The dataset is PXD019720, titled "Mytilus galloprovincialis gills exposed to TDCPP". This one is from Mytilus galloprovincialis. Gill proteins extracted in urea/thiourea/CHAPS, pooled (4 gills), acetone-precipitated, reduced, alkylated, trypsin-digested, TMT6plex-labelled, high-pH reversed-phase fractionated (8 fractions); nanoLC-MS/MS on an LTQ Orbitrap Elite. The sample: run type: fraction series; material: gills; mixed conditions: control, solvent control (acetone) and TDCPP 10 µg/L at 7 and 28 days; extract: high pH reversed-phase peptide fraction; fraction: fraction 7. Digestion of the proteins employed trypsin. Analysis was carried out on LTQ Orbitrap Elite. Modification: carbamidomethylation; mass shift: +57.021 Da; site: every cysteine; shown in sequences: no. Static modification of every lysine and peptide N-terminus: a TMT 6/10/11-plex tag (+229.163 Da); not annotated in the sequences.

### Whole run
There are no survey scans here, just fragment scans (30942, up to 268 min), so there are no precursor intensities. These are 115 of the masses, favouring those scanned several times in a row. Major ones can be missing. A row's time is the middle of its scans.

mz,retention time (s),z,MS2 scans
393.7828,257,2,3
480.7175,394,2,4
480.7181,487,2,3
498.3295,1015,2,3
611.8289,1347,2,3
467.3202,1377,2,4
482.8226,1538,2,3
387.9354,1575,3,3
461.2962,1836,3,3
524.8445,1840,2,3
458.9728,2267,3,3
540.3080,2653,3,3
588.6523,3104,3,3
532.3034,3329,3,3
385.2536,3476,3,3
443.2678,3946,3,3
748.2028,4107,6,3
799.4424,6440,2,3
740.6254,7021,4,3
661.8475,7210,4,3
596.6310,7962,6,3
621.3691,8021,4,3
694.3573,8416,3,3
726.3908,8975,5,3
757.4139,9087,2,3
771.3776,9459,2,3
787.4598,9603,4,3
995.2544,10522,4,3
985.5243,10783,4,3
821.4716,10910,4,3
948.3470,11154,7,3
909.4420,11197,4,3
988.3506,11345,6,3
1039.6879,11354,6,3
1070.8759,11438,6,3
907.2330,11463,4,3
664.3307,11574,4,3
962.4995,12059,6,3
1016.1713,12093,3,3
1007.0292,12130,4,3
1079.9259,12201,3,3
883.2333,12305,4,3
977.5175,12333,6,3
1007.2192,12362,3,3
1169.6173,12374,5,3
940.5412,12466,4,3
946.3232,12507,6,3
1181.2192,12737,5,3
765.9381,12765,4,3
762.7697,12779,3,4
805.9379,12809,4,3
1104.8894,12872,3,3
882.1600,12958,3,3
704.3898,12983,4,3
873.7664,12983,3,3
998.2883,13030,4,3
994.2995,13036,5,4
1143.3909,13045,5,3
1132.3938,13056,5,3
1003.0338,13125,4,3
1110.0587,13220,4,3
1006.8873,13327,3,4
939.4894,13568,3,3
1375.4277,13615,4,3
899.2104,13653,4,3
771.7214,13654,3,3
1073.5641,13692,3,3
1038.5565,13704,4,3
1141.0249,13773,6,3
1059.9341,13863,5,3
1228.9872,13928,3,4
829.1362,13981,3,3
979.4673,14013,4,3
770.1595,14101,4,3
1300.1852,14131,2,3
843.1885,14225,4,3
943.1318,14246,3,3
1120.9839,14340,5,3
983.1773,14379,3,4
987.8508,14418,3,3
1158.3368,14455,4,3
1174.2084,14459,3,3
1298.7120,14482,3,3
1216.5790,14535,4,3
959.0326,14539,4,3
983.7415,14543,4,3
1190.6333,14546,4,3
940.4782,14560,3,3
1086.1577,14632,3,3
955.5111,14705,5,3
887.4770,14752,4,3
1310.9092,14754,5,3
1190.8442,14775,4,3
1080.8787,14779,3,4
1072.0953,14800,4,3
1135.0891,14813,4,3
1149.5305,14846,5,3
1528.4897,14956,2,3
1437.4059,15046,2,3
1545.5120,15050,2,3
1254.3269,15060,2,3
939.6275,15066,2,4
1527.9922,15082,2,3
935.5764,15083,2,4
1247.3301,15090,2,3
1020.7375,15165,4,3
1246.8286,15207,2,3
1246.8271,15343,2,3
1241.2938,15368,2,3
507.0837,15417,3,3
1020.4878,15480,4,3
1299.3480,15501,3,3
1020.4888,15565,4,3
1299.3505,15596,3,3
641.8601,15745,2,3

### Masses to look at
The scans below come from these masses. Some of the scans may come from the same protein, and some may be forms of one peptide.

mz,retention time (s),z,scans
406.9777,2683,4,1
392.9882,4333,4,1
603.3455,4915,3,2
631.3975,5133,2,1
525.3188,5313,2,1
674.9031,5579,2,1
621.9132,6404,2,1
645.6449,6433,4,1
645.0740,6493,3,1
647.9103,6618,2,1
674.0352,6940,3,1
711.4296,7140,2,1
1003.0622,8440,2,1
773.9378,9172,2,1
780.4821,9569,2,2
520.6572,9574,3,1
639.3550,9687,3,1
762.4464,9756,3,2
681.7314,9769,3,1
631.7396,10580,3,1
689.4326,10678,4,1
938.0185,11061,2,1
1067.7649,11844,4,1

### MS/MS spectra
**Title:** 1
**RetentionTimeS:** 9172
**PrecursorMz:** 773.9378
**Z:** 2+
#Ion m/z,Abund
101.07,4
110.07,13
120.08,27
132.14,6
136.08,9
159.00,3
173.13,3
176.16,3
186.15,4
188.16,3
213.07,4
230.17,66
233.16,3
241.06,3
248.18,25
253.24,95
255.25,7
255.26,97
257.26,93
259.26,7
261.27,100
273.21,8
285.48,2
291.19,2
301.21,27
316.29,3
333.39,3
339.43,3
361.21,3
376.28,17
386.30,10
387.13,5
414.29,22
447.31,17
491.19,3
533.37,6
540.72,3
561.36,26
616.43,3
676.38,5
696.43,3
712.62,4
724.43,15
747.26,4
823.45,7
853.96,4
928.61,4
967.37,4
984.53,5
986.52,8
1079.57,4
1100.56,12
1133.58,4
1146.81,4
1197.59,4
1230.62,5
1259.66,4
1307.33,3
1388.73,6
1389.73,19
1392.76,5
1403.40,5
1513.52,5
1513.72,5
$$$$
Suggested sequence: ALFYFNDAK
Assignment confidence: very high
Lower-ranked matches: none close
Protein: Arachidonate 5-lipoxygenase (MGAL_10B037563, A0A8B6EVT8)
Identified fragments:
y1 +K 376.28
y2 +A 447.31
y4 +ND 676.38
y5 +F 823.45
y6 +Y 986.52
y7 +F 1133.58
b1 +A 301.21
b2 +L 414.29
b3 +F 561.36
b4 +Y 724.43
b7 +FND 1100.56
a1 273.21
a2 386.30
a3 533.37
a4 696.43
imm. F 120.08
imm. Y 136.08
whole tag 230.17

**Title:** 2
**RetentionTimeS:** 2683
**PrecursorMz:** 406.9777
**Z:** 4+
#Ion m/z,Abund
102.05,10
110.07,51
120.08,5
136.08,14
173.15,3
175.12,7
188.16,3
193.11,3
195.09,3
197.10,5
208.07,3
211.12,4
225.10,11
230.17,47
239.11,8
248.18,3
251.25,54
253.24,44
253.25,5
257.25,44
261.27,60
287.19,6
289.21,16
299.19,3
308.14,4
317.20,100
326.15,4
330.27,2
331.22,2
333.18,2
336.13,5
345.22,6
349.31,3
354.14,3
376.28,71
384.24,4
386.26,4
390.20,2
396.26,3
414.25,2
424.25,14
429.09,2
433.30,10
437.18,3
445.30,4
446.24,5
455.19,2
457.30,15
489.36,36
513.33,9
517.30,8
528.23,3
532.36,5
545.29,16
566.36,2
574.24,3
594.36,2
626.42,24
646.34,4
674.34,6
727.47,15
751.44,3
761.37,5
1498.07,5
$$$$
Suggested sequence: SPMESHTHIK
Assignment confidence: very high
Lower-ranked matches: none close
Protein: Uncharacterized protein (MGAL_10B055307, A0A8B6CAM7)
Identified fragments:
y1 +K 376.28
y2 +I 489.36
y3 +H 626.42
y4 +T 727.47
b1 +S 317.20
b2 +P 414.25
b3 +M 545.29
b4 +E 674.34
b5 +S 761.37
y5-17^2 424.25
y9-17^2 646.34
a1 289.21
a2 386.26
a3 517.30
internal-SH-28 197.10
internal-HT-28 211.12
internal-SH 225.10
internal-HT 239.11
internal-SHT-18 308.14
internal-SHT 326.15
internal-ESH-18 336.13
internal-ESH 354.14
internal-ESHT 455.19
imm. E 102.05
imm. H 110.07
whole tag 230.17

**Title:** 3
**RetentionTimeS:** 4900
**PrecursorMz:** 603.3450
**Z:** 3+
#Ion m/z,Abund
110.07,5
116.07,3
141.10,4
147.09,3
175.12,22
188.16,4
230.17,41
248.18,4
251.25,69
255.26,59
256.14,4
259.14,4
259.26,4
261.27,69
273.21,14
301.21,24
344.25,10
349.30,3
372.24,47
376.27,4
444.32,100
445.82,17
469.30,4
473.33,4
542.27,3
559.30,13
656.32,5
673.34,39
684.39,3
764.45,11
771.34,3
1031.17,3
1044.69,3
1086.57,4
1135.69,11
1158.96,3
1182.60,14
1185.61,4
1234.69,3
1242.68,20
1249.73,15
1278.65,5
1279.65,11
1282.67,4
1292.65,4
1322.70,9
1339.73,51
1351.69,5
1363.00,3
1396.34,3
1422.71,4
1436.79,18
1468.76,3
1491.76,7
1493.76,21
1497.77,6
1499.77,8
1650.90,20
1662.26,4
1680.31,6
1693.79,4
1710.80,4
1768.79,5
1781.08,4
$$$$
Suggested sequence: AAPPPKDNPWTR
Assignment confidence: very high
Lower-ranked matches: none close
Protein: Uncharacterized protein (MGAL_10B055307, A0A8B6CAM7)
Identified fragments:
y1 +R 175.12
y4 +PWT 559.30
y5 +N 673.34
y8 +PKD 1242.68
y9 +P 1339.73
y10 +P 1436.79
b1 +A 301.21
b2 +A 372.24
b3 +P 469.30
b7 1135.69
b8 +N 1249.73
y2-17 259.14
y4-17 542.27
y5-17 656.32
y6-17 771.34
y9-17 1322.70
a1 273.21
a2 344.25
internal-PKDN 684.39
internal-PPPKD 764.45
whole tag 230.17

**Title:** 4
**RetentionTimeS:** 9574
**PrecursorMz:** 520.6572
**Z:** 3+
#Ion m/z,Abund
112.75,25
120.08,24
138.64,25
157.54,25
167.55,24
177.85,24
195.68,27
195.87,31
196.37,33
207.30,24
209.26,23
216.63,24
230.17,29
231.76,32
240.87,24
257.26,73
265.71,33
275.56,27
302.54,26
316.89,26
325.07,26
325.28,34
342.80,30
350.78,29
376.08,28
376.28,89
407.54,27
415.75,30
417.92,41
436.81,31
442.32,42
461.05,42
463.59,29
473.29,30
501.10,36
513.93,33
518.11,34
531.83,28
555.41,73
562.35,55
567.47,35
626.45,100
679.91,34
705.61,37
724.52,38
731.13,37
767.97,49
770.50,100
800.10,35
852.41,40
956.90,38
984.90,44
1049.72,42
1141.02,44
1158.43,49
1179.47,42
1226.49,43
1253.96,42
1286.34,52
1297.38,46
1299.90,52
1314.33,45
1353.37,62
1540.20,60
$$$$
Suggested sequence: LVLASGVEWK
Assignment confidence: very high
Lower-ranked matches: none close
Protein: Arachidonate 5-lipoxygenase (MGAL_10B037563, A0A8B6EVT8)
Identified fragments:
y1 +K 376.28
y2 +W 562.35
b2 +LV 442.32
b3 +L 555.41
b4 +A 626.45
b6 +SG 770.50
whole tag 230.17

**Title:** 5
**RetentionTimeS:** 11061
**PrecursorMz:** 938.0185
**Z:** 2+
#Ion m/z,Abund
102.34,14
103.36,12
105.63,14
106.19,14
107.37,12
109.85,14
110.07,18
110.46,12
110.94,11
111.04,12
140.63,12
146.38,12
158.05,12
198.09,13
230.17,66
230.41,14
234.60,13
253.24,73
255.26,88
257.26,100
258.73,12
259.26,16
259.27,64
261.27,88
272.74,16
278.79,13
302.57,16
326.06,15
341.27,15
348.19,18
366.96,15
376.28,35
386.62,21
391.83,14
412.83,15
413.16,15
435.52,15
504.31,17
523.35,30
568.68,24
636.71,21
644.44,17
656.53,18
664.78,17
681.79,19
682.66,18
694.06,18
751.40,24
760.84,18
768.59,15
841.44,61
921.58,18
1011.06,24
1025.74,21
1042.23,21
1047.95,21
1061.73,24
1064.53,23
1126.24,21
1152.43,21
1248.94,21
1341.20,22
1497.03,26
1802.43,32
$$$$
Suggested sequence: unassigned

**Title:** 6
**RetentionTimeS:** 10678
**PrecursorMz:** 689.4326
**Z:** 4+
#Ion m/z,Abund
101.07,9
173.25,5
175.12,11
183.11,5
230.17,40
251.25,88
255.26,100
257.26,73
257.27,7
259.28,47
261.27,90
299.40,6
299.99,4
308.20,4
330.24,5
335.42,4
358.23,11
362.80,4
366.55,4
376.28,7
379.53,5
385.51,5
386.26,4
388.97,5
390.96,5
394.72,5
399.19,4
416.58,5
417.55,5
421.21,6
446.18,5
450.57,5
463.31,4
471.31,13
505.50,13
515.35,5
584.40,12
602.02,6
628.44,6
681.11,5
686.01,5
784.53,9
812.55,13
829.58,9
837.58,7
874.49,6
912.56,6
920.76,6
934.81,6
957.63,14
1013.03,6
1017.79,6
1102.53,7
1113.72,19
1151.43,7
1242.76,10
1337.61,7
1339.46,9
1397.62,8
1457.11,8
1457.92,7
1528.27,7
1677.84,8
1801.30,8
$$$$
Suggested sequence: QLIKEVETIEGVQALLKR
Assignment confidence: high
Lower-ranked matches: none close
Protein: Tektin (MGAL_10B025588, A0A8B6GPN2)
Identified fragments:
y1 +R 175.12
y5 829.58
y6 +Q 957.63
y8 +GV 1113.72
y9 +E 1242.76
b1 +Q 358.23
b2 +L 471.31
b3 +I 584.40
y2-17 515.35
y3-17 628.44
y5-17 812.55
a1 330.24
imm. Q 101.07
whole tag 230.17

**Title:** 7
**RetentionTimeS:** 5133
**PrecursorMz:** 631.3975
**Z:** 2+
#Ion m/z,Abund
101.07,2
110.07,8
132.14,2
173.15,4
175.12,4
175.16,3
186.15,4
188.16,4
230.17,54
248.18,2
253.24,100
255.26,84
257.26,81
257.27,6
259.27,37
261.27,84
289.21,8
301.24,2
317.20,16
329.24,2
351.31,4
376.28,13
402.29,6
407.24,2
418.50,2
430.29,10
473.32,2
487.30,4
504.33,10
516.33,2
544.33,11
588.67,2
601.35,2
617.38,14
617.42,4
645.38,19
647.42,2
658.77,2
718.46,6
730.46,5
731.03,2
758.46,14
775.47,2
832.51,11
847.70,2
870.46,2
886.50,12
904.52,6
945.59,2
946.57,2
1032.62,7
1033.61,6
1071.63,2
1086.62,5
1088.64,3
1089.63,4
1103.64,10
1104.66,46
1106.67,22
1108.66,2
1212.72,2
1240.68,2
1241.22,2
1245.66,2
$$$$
Suggested sequence: SLNTLQK
Assignment confidence: very high
Lower-ranked matches: none close
Protein: Dynein heavy chain, axonemal (MGAL_10B089675, A0A8B6FDU3)
Identified fragments:
y1 +K 376.28
y2 +Q 504.33
y3 +L 617.42
y5 +NT 832.51
y6 +L 945.59
b1 +S 317.20
b2 +L 430.29
b3 +N 544.33
b4 +T 645.38
b5 +L 758.46
y2-17 487.30
a1 289.21
a2 402.29
a3 516.33
imm. Q 101.07
whole tag 230.17

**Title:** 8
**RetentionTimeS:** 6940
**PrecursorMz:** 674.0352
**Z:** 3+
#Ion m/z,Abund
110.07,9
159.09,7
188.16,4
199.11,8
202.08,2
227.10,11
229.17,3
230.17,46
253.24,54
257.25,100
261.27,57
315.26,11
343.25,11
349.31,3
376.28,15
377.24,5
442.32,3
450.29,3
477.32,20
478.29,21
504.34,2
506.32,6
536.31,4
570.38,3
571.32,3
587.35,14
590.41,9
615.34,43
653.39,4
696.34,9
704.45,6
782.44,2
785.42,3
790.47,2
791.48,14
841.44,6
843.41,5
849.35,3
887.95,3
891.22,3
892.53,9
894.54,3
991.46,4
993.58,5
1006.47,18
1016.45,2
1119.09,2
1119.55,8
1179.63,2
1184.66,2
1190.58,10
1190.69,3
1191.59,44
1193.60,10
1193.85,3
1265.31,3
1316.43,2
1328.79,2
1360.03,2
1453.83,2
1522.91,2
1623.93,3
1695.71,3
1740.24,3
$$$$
Suggested sequence: FTHPEWTTSNLTK
Assignment confidence: very high
Lower-ranked matches: none close
Protein: Tektin (MGAL_10B025588, A0A8B6GPN2)
Identified fragments:
y1 +K 376.28
y2 +T 477.32
y3 +L 590.41
y4 +N 704.45
y5 +S 791.48
y6 +T 892.53
y7 +T 993.58
b1 +F 377.24
b2 +T 478.29
b3 +H 615.34
b5 +PE 841.44
a2 450.29
a3 587.35
imm. H 110.07
imm. W 159.09
whole tag 230.17

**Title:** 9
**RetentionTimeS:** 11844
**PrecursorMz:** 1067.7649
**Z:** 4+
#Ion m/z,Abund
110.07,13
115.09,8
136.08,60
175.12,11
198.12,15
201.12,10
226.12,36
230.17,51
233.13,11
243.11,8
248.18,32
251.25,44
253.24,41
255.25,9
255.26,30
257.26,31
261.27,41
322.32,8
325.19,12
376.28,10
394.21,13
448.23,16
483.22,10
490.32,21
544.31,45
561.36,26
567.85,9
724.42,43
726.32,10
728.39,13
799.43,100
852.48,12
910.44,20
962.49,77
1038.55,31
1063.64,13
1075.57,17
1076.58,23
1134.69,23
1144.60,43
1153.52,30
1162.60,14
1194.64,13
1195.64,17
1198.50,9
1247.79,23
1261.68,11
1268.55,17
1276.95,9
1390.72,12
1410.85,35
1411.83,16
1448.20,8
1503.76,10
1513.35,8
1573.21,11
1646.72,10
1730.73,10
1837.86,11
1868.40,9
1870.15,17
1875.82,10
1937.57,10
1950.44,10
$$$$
Suggested sequence: GAWPSAYLSVQNVIDCGGAGSCHGGDDIGVWQYANK
Assignment confidence: high
Lower-ranked matches: none close
Protein: cathepsin X (MGAL_10B003539, A0A8B6BG46)
Identified fragments:
y1 +K 376.28
y2 +N 490.32
y3 +A 561.36
y4 +Y 724.42
y5 +Q 852.48
y6 +W 1038.55
y8 +GV 1194.64
b3 +GAW 544.31
b5 +PS 728.39
b6 +A 799.43
b7 +Y 962.49
b8 +L 1075.57
b9 +S 1162.60
b10 +V 1261.68
y22-17^2 1268.55
b9-18 1144.60
internal-LS 201.12
internal-QN 243.11
imm. H 110.07
imm. Y 136.08
whole tag 230.17
y8 M+1 1195.64

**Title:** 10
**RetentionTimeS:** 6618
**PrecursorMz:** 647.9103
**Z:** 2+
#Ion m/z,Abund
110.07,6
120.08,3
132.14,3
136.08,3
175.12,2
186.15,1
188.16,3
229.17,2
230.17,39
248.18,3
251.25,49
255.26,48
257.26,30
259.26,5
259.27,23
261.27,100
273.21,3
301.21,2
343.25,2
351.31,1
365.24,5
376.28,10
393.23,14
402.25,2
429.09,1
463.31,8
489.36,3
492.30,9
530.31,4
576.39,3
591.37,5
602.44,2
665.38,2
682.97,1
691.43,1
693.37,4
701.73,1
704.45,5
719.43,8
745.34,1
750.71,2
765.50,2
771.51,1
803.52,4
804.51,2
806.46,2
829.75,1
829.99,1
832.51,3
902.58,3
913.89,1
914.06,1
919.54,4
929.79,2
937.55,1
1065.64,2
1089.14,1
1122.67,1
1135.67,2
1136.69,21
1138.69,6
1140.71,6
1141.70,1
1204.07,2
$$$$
Suggested sequence: YVVQSLK
Assignment confidence: very high
Lower-ranked matches: none close
Protein: Mab-21-like HhH/H2TH-like domain-containing protein (MGAL_10B049250, A0A8B6C5S7)
Identified fragments:
y1 +K 376.28
y2 +L 489.36
y3 +S 576.39
y4 +Q 704.45
y5 +V 803.52
y6 +V 902.58
b1 +Y 393.23
b2 +V 492.30
b3 +V 591.37
b4 +Q 719.43
b5 +S 806.46
b6 +L 919.54
a1 365.24
imm. Y 136.08
whole tag 230.17

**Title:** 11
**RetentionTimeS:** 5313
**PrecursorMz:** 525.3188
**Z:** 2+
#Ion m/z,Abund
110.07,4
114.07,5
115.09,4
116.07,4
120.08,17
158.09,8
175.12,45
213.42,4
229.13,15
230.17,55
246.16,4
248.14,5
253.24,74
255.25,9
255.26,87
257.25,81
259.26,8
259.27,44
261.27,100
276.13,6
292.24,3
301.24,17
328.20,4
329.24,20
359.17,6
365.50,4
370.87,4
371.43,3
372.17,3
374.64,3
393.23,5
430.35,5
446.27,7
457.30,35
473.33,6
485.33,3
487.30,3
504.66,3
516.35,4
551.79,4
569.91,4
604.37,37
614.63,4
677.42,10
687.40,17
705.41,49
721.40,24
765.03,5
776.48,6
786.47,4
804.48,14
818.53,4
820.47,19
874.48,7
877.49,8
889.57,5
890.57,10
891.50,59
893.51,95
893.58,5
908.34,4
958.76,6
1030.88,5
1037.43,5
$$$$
Suggested sequence: VQFTVAR
Assignment confidence: very high
Lower-ranked matches: none close
Protein: Large subunit ribosomal protein L3e (MGAL_10B086701, A0A8B6D622)
Identified fragments:
y1 +R 175.12
y2 +A 246.16
y4 +TV 446.27
y6 +QF 721.40
b1 +V 329.24
b2 +Q 457.30
b3 +F 604.37
b4 +T 705.41
b5 +V 804.48
y1-17 158.09
y2-17 229.13
y3-17 328.20
b4-18 687.40
b5-18 786.47
a1 301.24
a4 677.42
a5 776.48
imm. F 120.08
whole tag 230.17

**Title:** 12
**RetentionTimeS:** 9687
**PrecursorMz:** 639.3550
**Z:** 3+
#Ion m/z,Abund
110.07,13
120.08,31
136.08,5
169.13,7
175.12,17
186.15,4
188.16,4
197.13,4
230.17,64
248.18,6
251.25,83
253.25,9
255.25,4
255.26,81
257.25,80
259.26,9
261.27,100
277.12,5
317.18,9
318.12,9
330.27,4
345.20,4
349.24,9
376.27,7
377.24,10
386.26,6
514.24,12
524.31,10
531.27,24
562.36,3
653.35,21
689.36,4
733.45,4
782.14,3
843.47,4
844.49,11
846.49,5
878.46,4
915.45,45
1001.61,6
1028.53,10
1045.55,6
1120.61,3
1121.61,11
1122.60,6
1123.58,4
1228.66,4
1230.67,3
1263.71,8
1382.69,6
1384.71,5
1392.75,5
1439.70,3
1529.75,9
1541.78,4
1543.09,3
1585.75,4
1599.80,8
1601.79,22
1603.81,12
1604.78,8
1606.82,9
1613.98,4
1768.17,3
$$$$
Suggested sequence: FFEFDLKPVCR
Assignment confidence: very high
Lower-ranked matches: none close
Protein: E3 ubiquitin-protein ligase HERC4 (MGAL_10B003710, A0A8B6ERU6)
Identified fragments:
y1 +R 175.12
y4 +PVC 531.27
y6 +LK 1001.61
y8 +FD 1263.71
y9 +E 1392.75
b1 +F 377.24
b2 +F 524.31
b3 +E 653.35
b5 +FD 915.45
b6 +L 1028.53
y2-17 318.12
y4-17 514.24
a1 349.24
internal-FDLK 733.45
imm. F 120.08
whole tag 230.17

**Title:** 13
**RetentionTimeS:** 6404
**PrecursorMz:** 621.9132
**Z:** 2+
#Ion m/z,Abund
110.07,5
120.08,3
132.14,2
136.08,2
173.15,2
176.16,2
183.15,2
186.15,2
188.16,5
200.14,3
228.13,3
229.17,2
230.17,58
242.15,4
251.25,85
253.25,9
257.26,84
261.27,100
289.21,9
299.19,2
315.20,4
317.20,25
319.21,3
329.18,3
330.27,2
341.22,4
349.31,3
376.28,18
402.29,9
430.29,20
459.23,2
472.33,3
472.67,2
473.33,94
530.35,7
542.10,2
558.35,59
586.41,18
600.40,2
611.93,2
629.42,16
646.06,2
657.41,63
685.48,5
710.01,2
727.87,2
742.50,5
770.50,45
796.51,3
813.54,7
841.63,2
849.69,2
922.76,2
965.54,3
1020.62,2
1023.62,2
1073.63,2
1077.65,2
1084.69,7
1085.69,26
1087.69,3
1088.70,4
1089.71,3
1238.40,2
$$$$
Suggested sequence: SIQVIPK
Assignment confidence: high
Lower-ranked matches: none close
Protein: Papilin (MGAL_10B083618, A0A8B6GNB5)
Identified fragments:
y1 +K 376.28
y2 +P 473.33
y3 +I 586.41
y4 +V 685.48
y5 +Q 813.54
b1 +S 317.20
b2 +I 430.29
b3 +Q 558.35
b4 +V 657.41
b5 +I 770.50
y5-17 796.51
a1 289.21
a2 402.29
a3 530.35
a4 629.42
a5 742.50
internal-QV-28 200.14
internal-QV 228.13
internal-IQ 242.15
internal-IQV 341.22
whole tag 230.17

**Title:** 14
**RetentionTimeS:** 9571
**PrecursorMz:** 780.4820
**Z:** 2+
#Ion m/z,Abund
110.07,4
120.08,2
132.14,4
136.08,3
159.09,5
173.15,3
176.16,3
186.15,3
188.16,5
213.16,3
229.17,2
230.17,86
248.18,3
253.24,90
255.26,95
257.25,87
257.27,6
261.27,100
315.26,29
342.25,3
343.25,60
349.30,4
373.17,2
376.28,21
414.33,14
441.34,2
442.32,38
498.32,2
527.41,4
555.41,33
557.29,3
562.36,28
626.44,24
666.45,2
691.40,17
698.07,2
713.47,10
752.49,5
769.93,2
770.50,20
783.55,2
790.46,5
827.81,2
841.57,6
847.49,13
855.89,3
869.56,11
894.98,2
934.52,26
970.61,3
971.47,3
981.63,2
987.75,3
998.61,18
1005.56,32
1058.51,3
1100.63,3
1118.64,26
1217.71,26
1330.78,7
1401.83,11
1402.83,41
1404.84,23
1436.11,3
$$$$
The same neutral mass as scan 4, at another charge and at about the same time. Shared peaks include scan 4's b2, b3, b4, b6, y1 and y2.
Suggested sequence: LVLASGVEWK
Assignment confidence: very high
Lower-ranked matches: none close
Protein: Arachidonate 5-lipoxygenase (MGAL_10B037563, A0A8B6EVT8)
Identified fragments:
y1 +K 376.28
y2 +W 562.36
y3 +E 691.40
y4 +V 790.46
y5 +G 847.49
y6 +S 934.52
y7 +A 1005.56
y8 +L 1118.64
y9 +V 1217.71
b1 +L 343.25
b2 +V 442.32
b3 +L 555.41
b4 +A 626.44
b5 +S 713.47
b6 +G 770.50
b7 +V 869.56
b8 +E 998.61
y8-18 1100.63
b6-18 752.49
a1 315.26
a2 414.33
a3 527.41
a7 841.57
a8 970.61
internal-VL 213.16
internal-SGVE 373.17
imm. W 159.09
whole tag 230.17

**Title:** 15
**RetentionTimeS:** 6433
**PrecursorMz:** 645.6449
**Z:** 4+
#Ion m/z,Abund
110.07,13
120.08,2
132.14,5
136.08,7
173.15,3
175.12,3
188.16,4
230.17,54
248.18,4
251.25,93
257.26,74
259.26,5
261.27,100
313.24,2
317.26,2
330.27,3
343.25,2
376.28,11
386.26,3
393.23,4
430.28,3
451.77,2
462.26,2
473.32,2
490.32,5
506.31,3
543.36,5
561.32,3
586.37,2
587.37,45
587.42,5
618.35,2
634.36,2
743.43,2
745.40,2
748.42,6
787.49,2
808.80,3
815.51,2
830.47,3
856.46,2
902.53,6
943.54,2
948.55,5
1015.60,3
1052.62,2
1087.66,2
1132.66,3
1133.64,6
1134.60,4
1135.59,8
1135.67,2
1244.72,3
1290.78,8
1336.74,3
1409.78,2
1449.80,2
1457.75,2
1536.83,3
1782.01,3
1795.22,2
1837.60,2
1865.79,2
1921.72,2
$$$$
Suggested sequence: KGEELYGTLSVKPNK
Assignment confidence: very high
Lower-ranked matches: none close
Protein: type I protein arginine methyltransferase (MGAL_10B094014, A0A8B6E7Z6)
Identified fragments:
y1 +K 376.28
y2 +N 490.32
y3 +P 587.37
b1 +K 587.42
b4 +GEE 902.53
b4^2 451.77
b7^2 +LYG 618.35
b8 +T 1336.74
imm. Y 136.08
whole tag 230.17

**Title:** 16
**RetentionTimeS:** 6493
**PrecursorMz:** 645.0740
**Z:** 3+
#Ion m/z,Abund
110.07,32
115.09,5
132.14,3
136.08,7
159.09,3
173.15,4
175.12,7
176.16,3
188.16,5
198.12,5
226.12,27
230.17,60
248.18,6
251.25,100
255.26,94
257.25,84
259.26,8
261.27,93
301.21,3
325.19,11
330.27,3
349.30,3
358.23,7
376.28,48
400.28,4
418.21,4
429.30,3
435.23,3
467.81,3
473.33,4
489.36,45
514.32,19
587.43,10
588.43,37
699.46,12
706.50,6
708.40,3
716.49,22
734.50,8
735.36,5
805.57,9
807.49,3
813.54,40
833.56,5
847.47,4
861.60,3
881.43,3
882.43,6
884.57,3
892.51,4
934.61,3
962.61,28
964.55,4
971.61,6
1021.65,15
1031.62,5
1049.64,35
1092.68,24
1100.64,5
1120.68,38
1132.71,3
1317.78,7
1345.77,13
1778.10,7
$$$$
Suggested sequence: KFVESAPQVIK
Assignment confidence: very high
Lower-ranked matches: none close
Protein: Large ribosomal subunit protein bL12m (MGAL_10B083196, A0A8B6DAJ6)
Identified fragments:
y1 +K 376.28
y2 +I 489.36
y3 +V 588.43
y4 +Q 716.49
y5 +P 813.54
y6 +A 884.57
y7 +S 971.61
y8 +E 1100.64
b1 +K 587.43
b2 +F 734.50
b3 +V 833.56
b4 +E 962.61
b5 +S 1049.64
b6 +A 1120.68
y4-17 699.46
b5-18 1031.62
a2 706.50
a3 805.57
a4 934.61
a5 1021.65
a6 1092.68
internal-PQV 325.19
whole tag 230.17

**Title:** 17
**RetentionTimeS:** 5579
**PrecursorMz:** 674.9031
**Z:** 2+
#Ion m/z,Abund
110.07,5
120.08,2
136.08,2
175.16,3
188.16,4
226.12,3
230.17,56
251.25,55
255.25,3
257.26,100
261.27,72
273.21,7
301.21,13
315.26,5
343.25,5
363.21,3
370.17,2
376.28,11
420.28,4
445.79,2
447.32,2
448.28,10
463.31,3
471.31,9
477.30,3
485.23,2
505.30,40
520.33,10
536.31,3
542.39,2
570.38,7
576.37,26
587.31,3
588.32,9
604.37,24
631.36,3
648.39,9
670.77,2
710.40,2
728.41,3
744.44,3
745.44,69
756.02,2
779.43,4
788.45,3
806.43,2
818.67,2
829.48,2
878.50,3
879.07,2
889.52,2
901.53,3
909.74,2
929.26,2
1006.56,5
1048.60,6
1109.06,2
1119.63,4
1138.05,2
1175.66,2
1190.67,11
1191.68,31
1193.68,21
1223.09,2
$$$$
Suggested sequence: AFGVPQGSK
Assignment confidence: very high
Lower-ranked matches: none close
Protein: a variant or close relative of Arachidonate 5-lipoxygenase (MGAL_10B037563, A0A8B6EVT8)
Identified fragments:
y1 +K 376.28
y2 +S 463.31
y3 +G 520.33
y4 +Q 648.39
y5 +P 745.44
y7 +GV 901.53
y8 +F 1048.60
b1 +A 301.21
b2 +F 448.28
b3 +G 505.30
b4 +V 604.37
b6 +PQ 829.48
y4-17 631.36
y5-17 728.41
a1 273.21
a2 420.28
a3 477.30
a4 576.37
internal-PQGS 370.17
imm. F 120.08
whole tag 230.17

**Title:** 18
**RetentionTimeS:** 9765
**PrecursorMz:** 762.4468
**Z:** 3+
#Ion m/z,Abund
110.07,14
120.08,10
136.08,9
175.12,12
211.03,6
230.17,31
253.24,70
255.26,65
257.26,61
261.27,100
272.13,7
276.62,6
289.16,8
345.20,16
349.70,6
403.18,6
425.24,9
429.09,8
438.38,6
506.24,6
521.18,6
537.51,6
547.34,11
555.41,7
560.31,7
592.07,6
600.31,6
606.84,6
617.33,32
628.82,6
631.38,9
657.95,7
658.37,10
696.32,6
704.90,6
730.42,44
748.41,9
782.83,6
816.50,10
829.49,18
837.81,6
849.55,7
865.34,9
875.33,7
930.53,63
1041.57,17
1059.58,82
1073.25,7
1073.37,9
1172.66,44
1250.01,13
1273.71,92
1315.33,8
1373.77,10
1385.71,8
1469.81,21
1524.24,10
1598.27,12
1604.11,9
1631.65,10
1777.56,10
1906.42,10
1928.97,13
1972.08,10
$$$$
Suggested sequence: DKNPVTIETVLGSIANR
Assignment confidence: very high
Lower-ranked matches: none close
Protein: Arachidonate 5-lipoxygenase (MGAL_10B037563, A0A8B6EVT8)
Identified fragments:
y1 +R 175.12
y2 +N 289.16
y5 +SIA 560.31
y6 +G 617.33
y7 +L 730.42
y8 +V 829.49
y9 +T 930.53
y10 +E 1059.58
y11 +I 1172.66
y12 +T 1273.71
y14 +PV 1469.81
b1 +D 345.20
b3 +KN 816.50
y2-17 272.13
y6-17 600.31
y10-18 1041.57
whole tag 230.17

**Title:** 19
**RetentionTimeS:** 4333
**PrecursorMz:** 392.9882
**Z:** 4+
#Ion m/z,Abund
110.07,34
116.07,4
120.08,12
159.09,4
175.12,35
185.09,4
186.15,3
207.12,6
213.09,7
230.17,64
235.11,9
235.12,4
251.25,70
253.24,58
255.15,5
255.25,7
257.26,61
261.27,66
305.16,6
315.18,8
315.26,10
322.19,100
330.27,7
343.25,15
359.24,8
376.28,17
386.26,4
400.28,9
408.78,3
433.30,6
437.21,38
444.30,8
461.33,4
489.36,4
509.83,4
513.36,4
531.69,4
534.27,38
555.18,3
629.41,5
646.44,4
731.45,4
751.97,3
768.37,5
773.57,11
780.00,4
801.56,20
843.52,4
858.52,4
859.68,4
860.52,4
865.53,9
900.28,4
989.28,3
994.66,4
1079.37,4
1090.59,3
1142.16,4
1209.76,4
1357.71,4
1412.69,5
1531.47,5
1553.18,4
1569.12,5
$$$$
Suggested sequence: LTKPHPDFR
Assignment confidence: very high
Lower-ranked matches: none close
Protein: Dynein heavy chain, axonemal (MGAL_10B089675, A0A8B6FDU3)
Identified fragments:
y1 +R 175.12
y2 +F 322.19
y3 +D 437.21
y4 +P 534.27
y6 +PH 768.37
b1 +L 343.25
b2 +T 444.30
b3 +K 801.56
y2-17 305.16
b5-17^2 509.83
a1 315.26
a3 773.57
imm. H 110.07
imm. F 120.08
whole tag 230.17

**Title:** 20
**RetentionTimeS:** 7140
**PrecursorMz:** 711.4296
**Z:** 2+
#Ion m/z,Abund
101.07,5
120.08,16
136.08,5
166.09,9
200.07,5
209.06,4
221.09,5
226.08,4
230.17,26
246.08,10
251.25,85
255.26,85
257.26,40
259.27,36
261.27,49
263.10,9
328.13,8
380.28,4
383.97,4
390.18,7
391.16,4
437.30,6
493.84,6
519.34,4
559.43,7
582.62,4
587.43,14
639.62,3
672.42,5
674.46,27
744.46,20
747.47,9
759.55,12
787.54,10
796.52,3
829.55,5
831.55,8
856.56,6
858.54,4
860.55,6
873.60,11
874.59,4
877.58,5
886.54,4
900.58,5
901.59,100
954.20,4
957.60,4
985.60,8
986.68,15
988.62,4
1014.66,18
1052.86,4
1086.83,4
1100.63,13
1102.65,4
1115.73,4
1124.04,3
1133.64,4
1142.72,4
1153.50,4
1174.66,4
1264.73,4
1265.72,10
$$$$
Suggested sequence: KSINIQNF
Assignment confidence: very high
Lower-ranked matches: none close
Protein: Tektin (MGAL_10B025588, A0A8B6GPN2)
Identified fragments:
y1 +F 166.09
b1 +K 587.43
b2 +S 674.46
b3 +I 787.54
b4 +N 901.59
b5 +I 1014.66
y2-17 263.10
y3-18 390.18
y3-17 391.16
a1 559.43
a3 759.55
a4 873.60
imm. Q 101.07
imm. F 120.08
whole tag 230.17

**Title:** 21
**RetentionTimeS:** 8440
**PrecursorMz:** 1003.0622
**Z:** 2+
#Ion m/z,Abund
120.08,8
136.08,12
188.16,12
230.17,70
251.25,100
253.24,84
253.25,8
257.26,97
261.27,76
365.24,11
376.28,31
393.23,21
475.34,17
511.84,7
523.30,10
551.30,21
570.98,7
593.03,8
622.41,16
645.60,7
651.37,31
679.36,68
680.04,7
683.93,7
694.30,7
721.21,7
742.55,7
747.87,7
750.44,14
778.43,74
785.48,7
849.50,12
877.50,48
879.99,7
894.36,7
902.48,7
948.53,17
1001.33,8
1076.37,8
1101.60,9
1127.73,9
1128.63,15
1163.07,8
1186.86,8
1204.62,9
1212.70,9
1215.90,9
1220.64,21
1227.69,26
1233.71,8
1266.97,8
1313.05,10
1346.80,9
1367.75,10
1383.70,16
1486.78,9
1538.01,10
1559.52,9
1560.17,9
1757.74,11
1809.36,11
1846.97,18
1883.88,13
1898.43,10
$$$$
Suggested sequence: YGTQVVAGTNYFVK
Assignment confidence: very high
Lower-ranked matches: none close
Protein: Cystatin-A/B (MGAL_10B028728, A0A8B6BWY3)
Identified fragments:
y1 +K 376.28
y2 +V 475.34
y3 +F 622.41
y4 +Y 785.48
y8 1128.63
y9 +V 1227.69
b1 +Y 393.23
b3 +GT 551.30
b4 +Q 679.36
b5 +V 778.43
b6 +V 877.50
b7 +A 948.53
b10 +GTN 1220.64
b11 +Y 1383.70
a1 365.24
a3 523.30
a4 651.37
a5 750.44
a6 849.50
imm. F 120.08
imm. Y 136.08
whole tag 230.17

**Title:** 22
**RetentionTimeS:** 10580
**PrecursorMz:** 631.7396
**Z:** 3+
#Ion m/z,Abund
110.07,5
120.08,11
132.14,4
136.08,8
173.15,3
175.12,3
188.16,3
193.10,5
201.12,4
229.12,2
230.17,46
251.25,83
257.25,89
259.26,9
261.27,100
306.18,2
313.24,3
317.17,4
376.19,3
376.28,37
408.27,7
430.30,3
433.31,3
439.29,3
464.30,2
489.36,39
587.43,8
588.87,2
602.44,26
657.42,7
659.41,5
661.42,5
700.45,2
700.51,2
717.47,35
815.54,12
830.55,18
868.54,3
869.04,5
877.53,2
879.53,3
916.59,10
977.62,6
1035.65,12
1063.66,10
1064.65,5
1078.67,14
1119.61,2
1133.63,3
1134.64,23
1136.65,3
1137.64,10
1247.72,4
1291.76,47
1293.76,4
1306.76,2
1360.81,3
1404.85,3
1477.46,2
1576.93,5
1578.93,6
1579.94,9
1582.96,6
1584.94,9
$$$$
Suggested sequence: KIDTFLDILK
Assignment confidence: very high
Lower-ranked matches: none close
Protein: Rhophilin-2 (MGAL_10B059490, A0A8B6GYR3)
Identified fragments:
y1 +K 376.28
y2 +L 489.36
y3 +I 602.44
y4 +D 717.47
y5 +L 830.55
y6 +F 977.62
y7 +T 1078.67
b1 +K 587.43
b2 +I 700.51
b3 +D 815.54
b3^2 408.27
b4 +T 916.59
b5 +F 1063.66
b6^2 +L 588.87
b7 +D 1291.76
b8 +I 1404.85
y4-17 700.45
a5 1035.65
internal-FLD 376.19
imm. F 120.08
whole tag 230.17

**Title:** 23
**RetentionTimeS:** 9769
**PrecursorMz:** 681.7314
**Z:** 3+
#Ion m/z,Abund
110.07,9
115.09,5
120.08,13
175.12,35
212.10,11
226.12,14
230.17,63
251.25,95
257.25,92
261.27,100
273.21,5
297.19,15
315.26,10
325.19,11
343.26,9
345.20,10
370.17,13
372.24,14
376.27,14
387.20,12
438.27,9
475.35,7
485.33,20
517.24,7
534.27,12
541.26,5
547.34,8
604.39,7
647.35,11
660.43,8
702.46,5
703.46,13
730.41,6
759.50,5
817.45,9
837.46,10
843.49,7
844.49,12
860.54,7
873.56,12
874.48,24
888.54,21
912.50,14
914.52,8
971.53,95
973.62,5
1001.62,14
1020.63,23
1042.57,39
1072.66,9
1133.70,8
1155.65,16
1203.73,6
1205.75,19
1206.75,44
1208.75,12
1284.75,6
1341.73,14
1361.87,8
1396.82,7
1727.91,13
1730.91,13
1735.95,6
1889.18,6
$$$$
Suggested sequence: DKWLAPGGLIFPDR
Assignment confidence: very high
Lower-ranked matches: none close
Protein: type I protein arginine methyltransferase (MGAL_10B094014, A0A8B6E7Z6)
Identified fragments:
y1 +R 175.12
y3 +PD 387.20
y4 +F 534.27
y5 +I 647.35
y7 +GL 817.45
y8 +G 874.48
y9 +P 971.53
y10 +A 1042.57
y11 +L 1155.65
y12 +W 1341.73
b1 +D 345.20
b2 +K 702.46
b3 +W 888.54
b4 +L 1001.62
b5 +A 1072.66
b9 1396.82
y3-17 370.17
y4-17 517.24
a3 860.54
a4 973.62
internal-PGG 212.10
internal-APG 226.12
internal-PGGL 325.19
internal-PGGLI 438.27
imm. F 120.08
whole tag 230.17

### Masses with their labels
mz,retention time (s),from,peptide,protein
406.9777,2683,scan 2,SPMESHTHIK,Uncharacterized protein (A0A8B6CAM7)
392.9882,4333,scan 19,LTKPHPDFR,"Dynein heavy chain, axonemal (A0A8B6FDU3)"
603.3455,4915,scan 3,AAPPPKDNPWTR,Uncharacterized protein (A0A8B6CAM7)
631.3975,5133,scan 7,SLNTLQK,"Dynein heavy chain, axonemal (A0A8B6FDU3)"
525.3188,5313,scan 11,VQFTVAR,Large subunit ribosomal protein L3e (A0A8B6D622)
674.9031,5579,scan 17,AFGVPQGSK,a variant or close relative of Arachidonate 5-lipoxygenase (A0A8B6EVT8)
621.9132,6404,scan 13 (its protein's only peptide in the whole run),SIQVIPK,Papilin (A0A8B6GNB5) (rests on one peptide)
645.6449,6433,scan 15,KGEELYGTLSVKPNK,type I protein arginine methyltransferase (A0A8B6E7Z6)
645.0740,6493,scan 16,KFVESAPQVIK,Large ribosomal subunit protein bL12m (A0A8B6DAJ6)
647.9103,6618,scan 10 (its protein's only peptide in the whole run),YVVQSLK,Mab-21-like HhH/H2TH-like domain-containing protein (A0A8B6C5S7) (rests on one peptide)
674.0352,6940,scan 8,FTHPEWTTSNLTK,Tektin (A0A8B6GPN2)
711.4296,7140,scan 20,KSINIQNF,Tektin (A0A8B6GPN2)
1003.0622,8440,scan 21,YGTQVVAGTNYFVK,Cystatin-A/B (A0A8B6BWY3)
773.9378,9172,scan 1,ALFYFNDAK,Arachidonate 5-lipoxygenase (A0A8B6EVT8)
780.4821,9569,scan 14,LVLASGVEWK,Arachidonate 5-lipoxygenase (A0A8B6EVT8)
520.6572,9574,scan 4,LVLASGVEWK,Arachidonate 5-lipoxygenase (A0A8B6EVT8)
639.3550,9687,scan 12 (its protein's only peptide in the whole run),FFEFDLKPVCR,E3 ubiquitin-protein ligase HERC4 (A0A8B6ERU6) (rests on one peptide)
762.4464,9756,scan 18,DKNPVTIETVLGSIANR,Arachidonate 5-lipoxygenase (A0A8B6EVT8)
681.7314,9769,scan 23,DKWLAPGGLIFPDR,type I protein arginine methyltransferase (A0A8B6E7Z6)
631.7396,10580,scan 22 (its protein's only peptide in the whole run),KIDTFLDILK,Rhophilin-2 (A0A8B6GYR3) (rests on one peptide)
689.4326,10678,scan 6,QLIKEVETIEGVQALLKR,Tektin (A0A8B6GPN2)
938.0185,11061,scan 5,not assigned,-
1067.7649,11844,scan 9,GAWPSAYLSVQNVIDCGGAGSCHGGDDIGVWQYANK,cathepsin X (A0A8B6BG46)

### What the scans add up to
- Scans 1, 4, 14, 17 and 18: 4 peptides of Arachidonate 5-lipoxygenase (MGAL_10B037563, A0A8B6EVT8) or of its close relatives.
- Scans 2 and 3: 2 peptides of Uncharacterized protein (MGAL_10B055307, A0A8B6CAM7). These scans cover residues 91-100 and 127-138 of its 234 residues.
- Scans 6, 8 and 20: 3 peptides of Tektin (MGAL_10B025588, A0A8B6GPN2). These scans cover residues 11-23, 135-152 and 395-402 of its 402 residues.
- Scans 7 and 19: 2 peptides of Dynein heavy chain, axonemal (MGAL_10B089675, A0A8B6FDU3). These scans cover residues 782-790 and 1079-1085 of its 1298 residues.
- Scans 15 and 23: 2 peptides of type I protein arginine methyltransferase (MGAL_10B094014, A0A8B6E7Z6). These scans cover residues 167-180 and 313-327 of its 357 residues.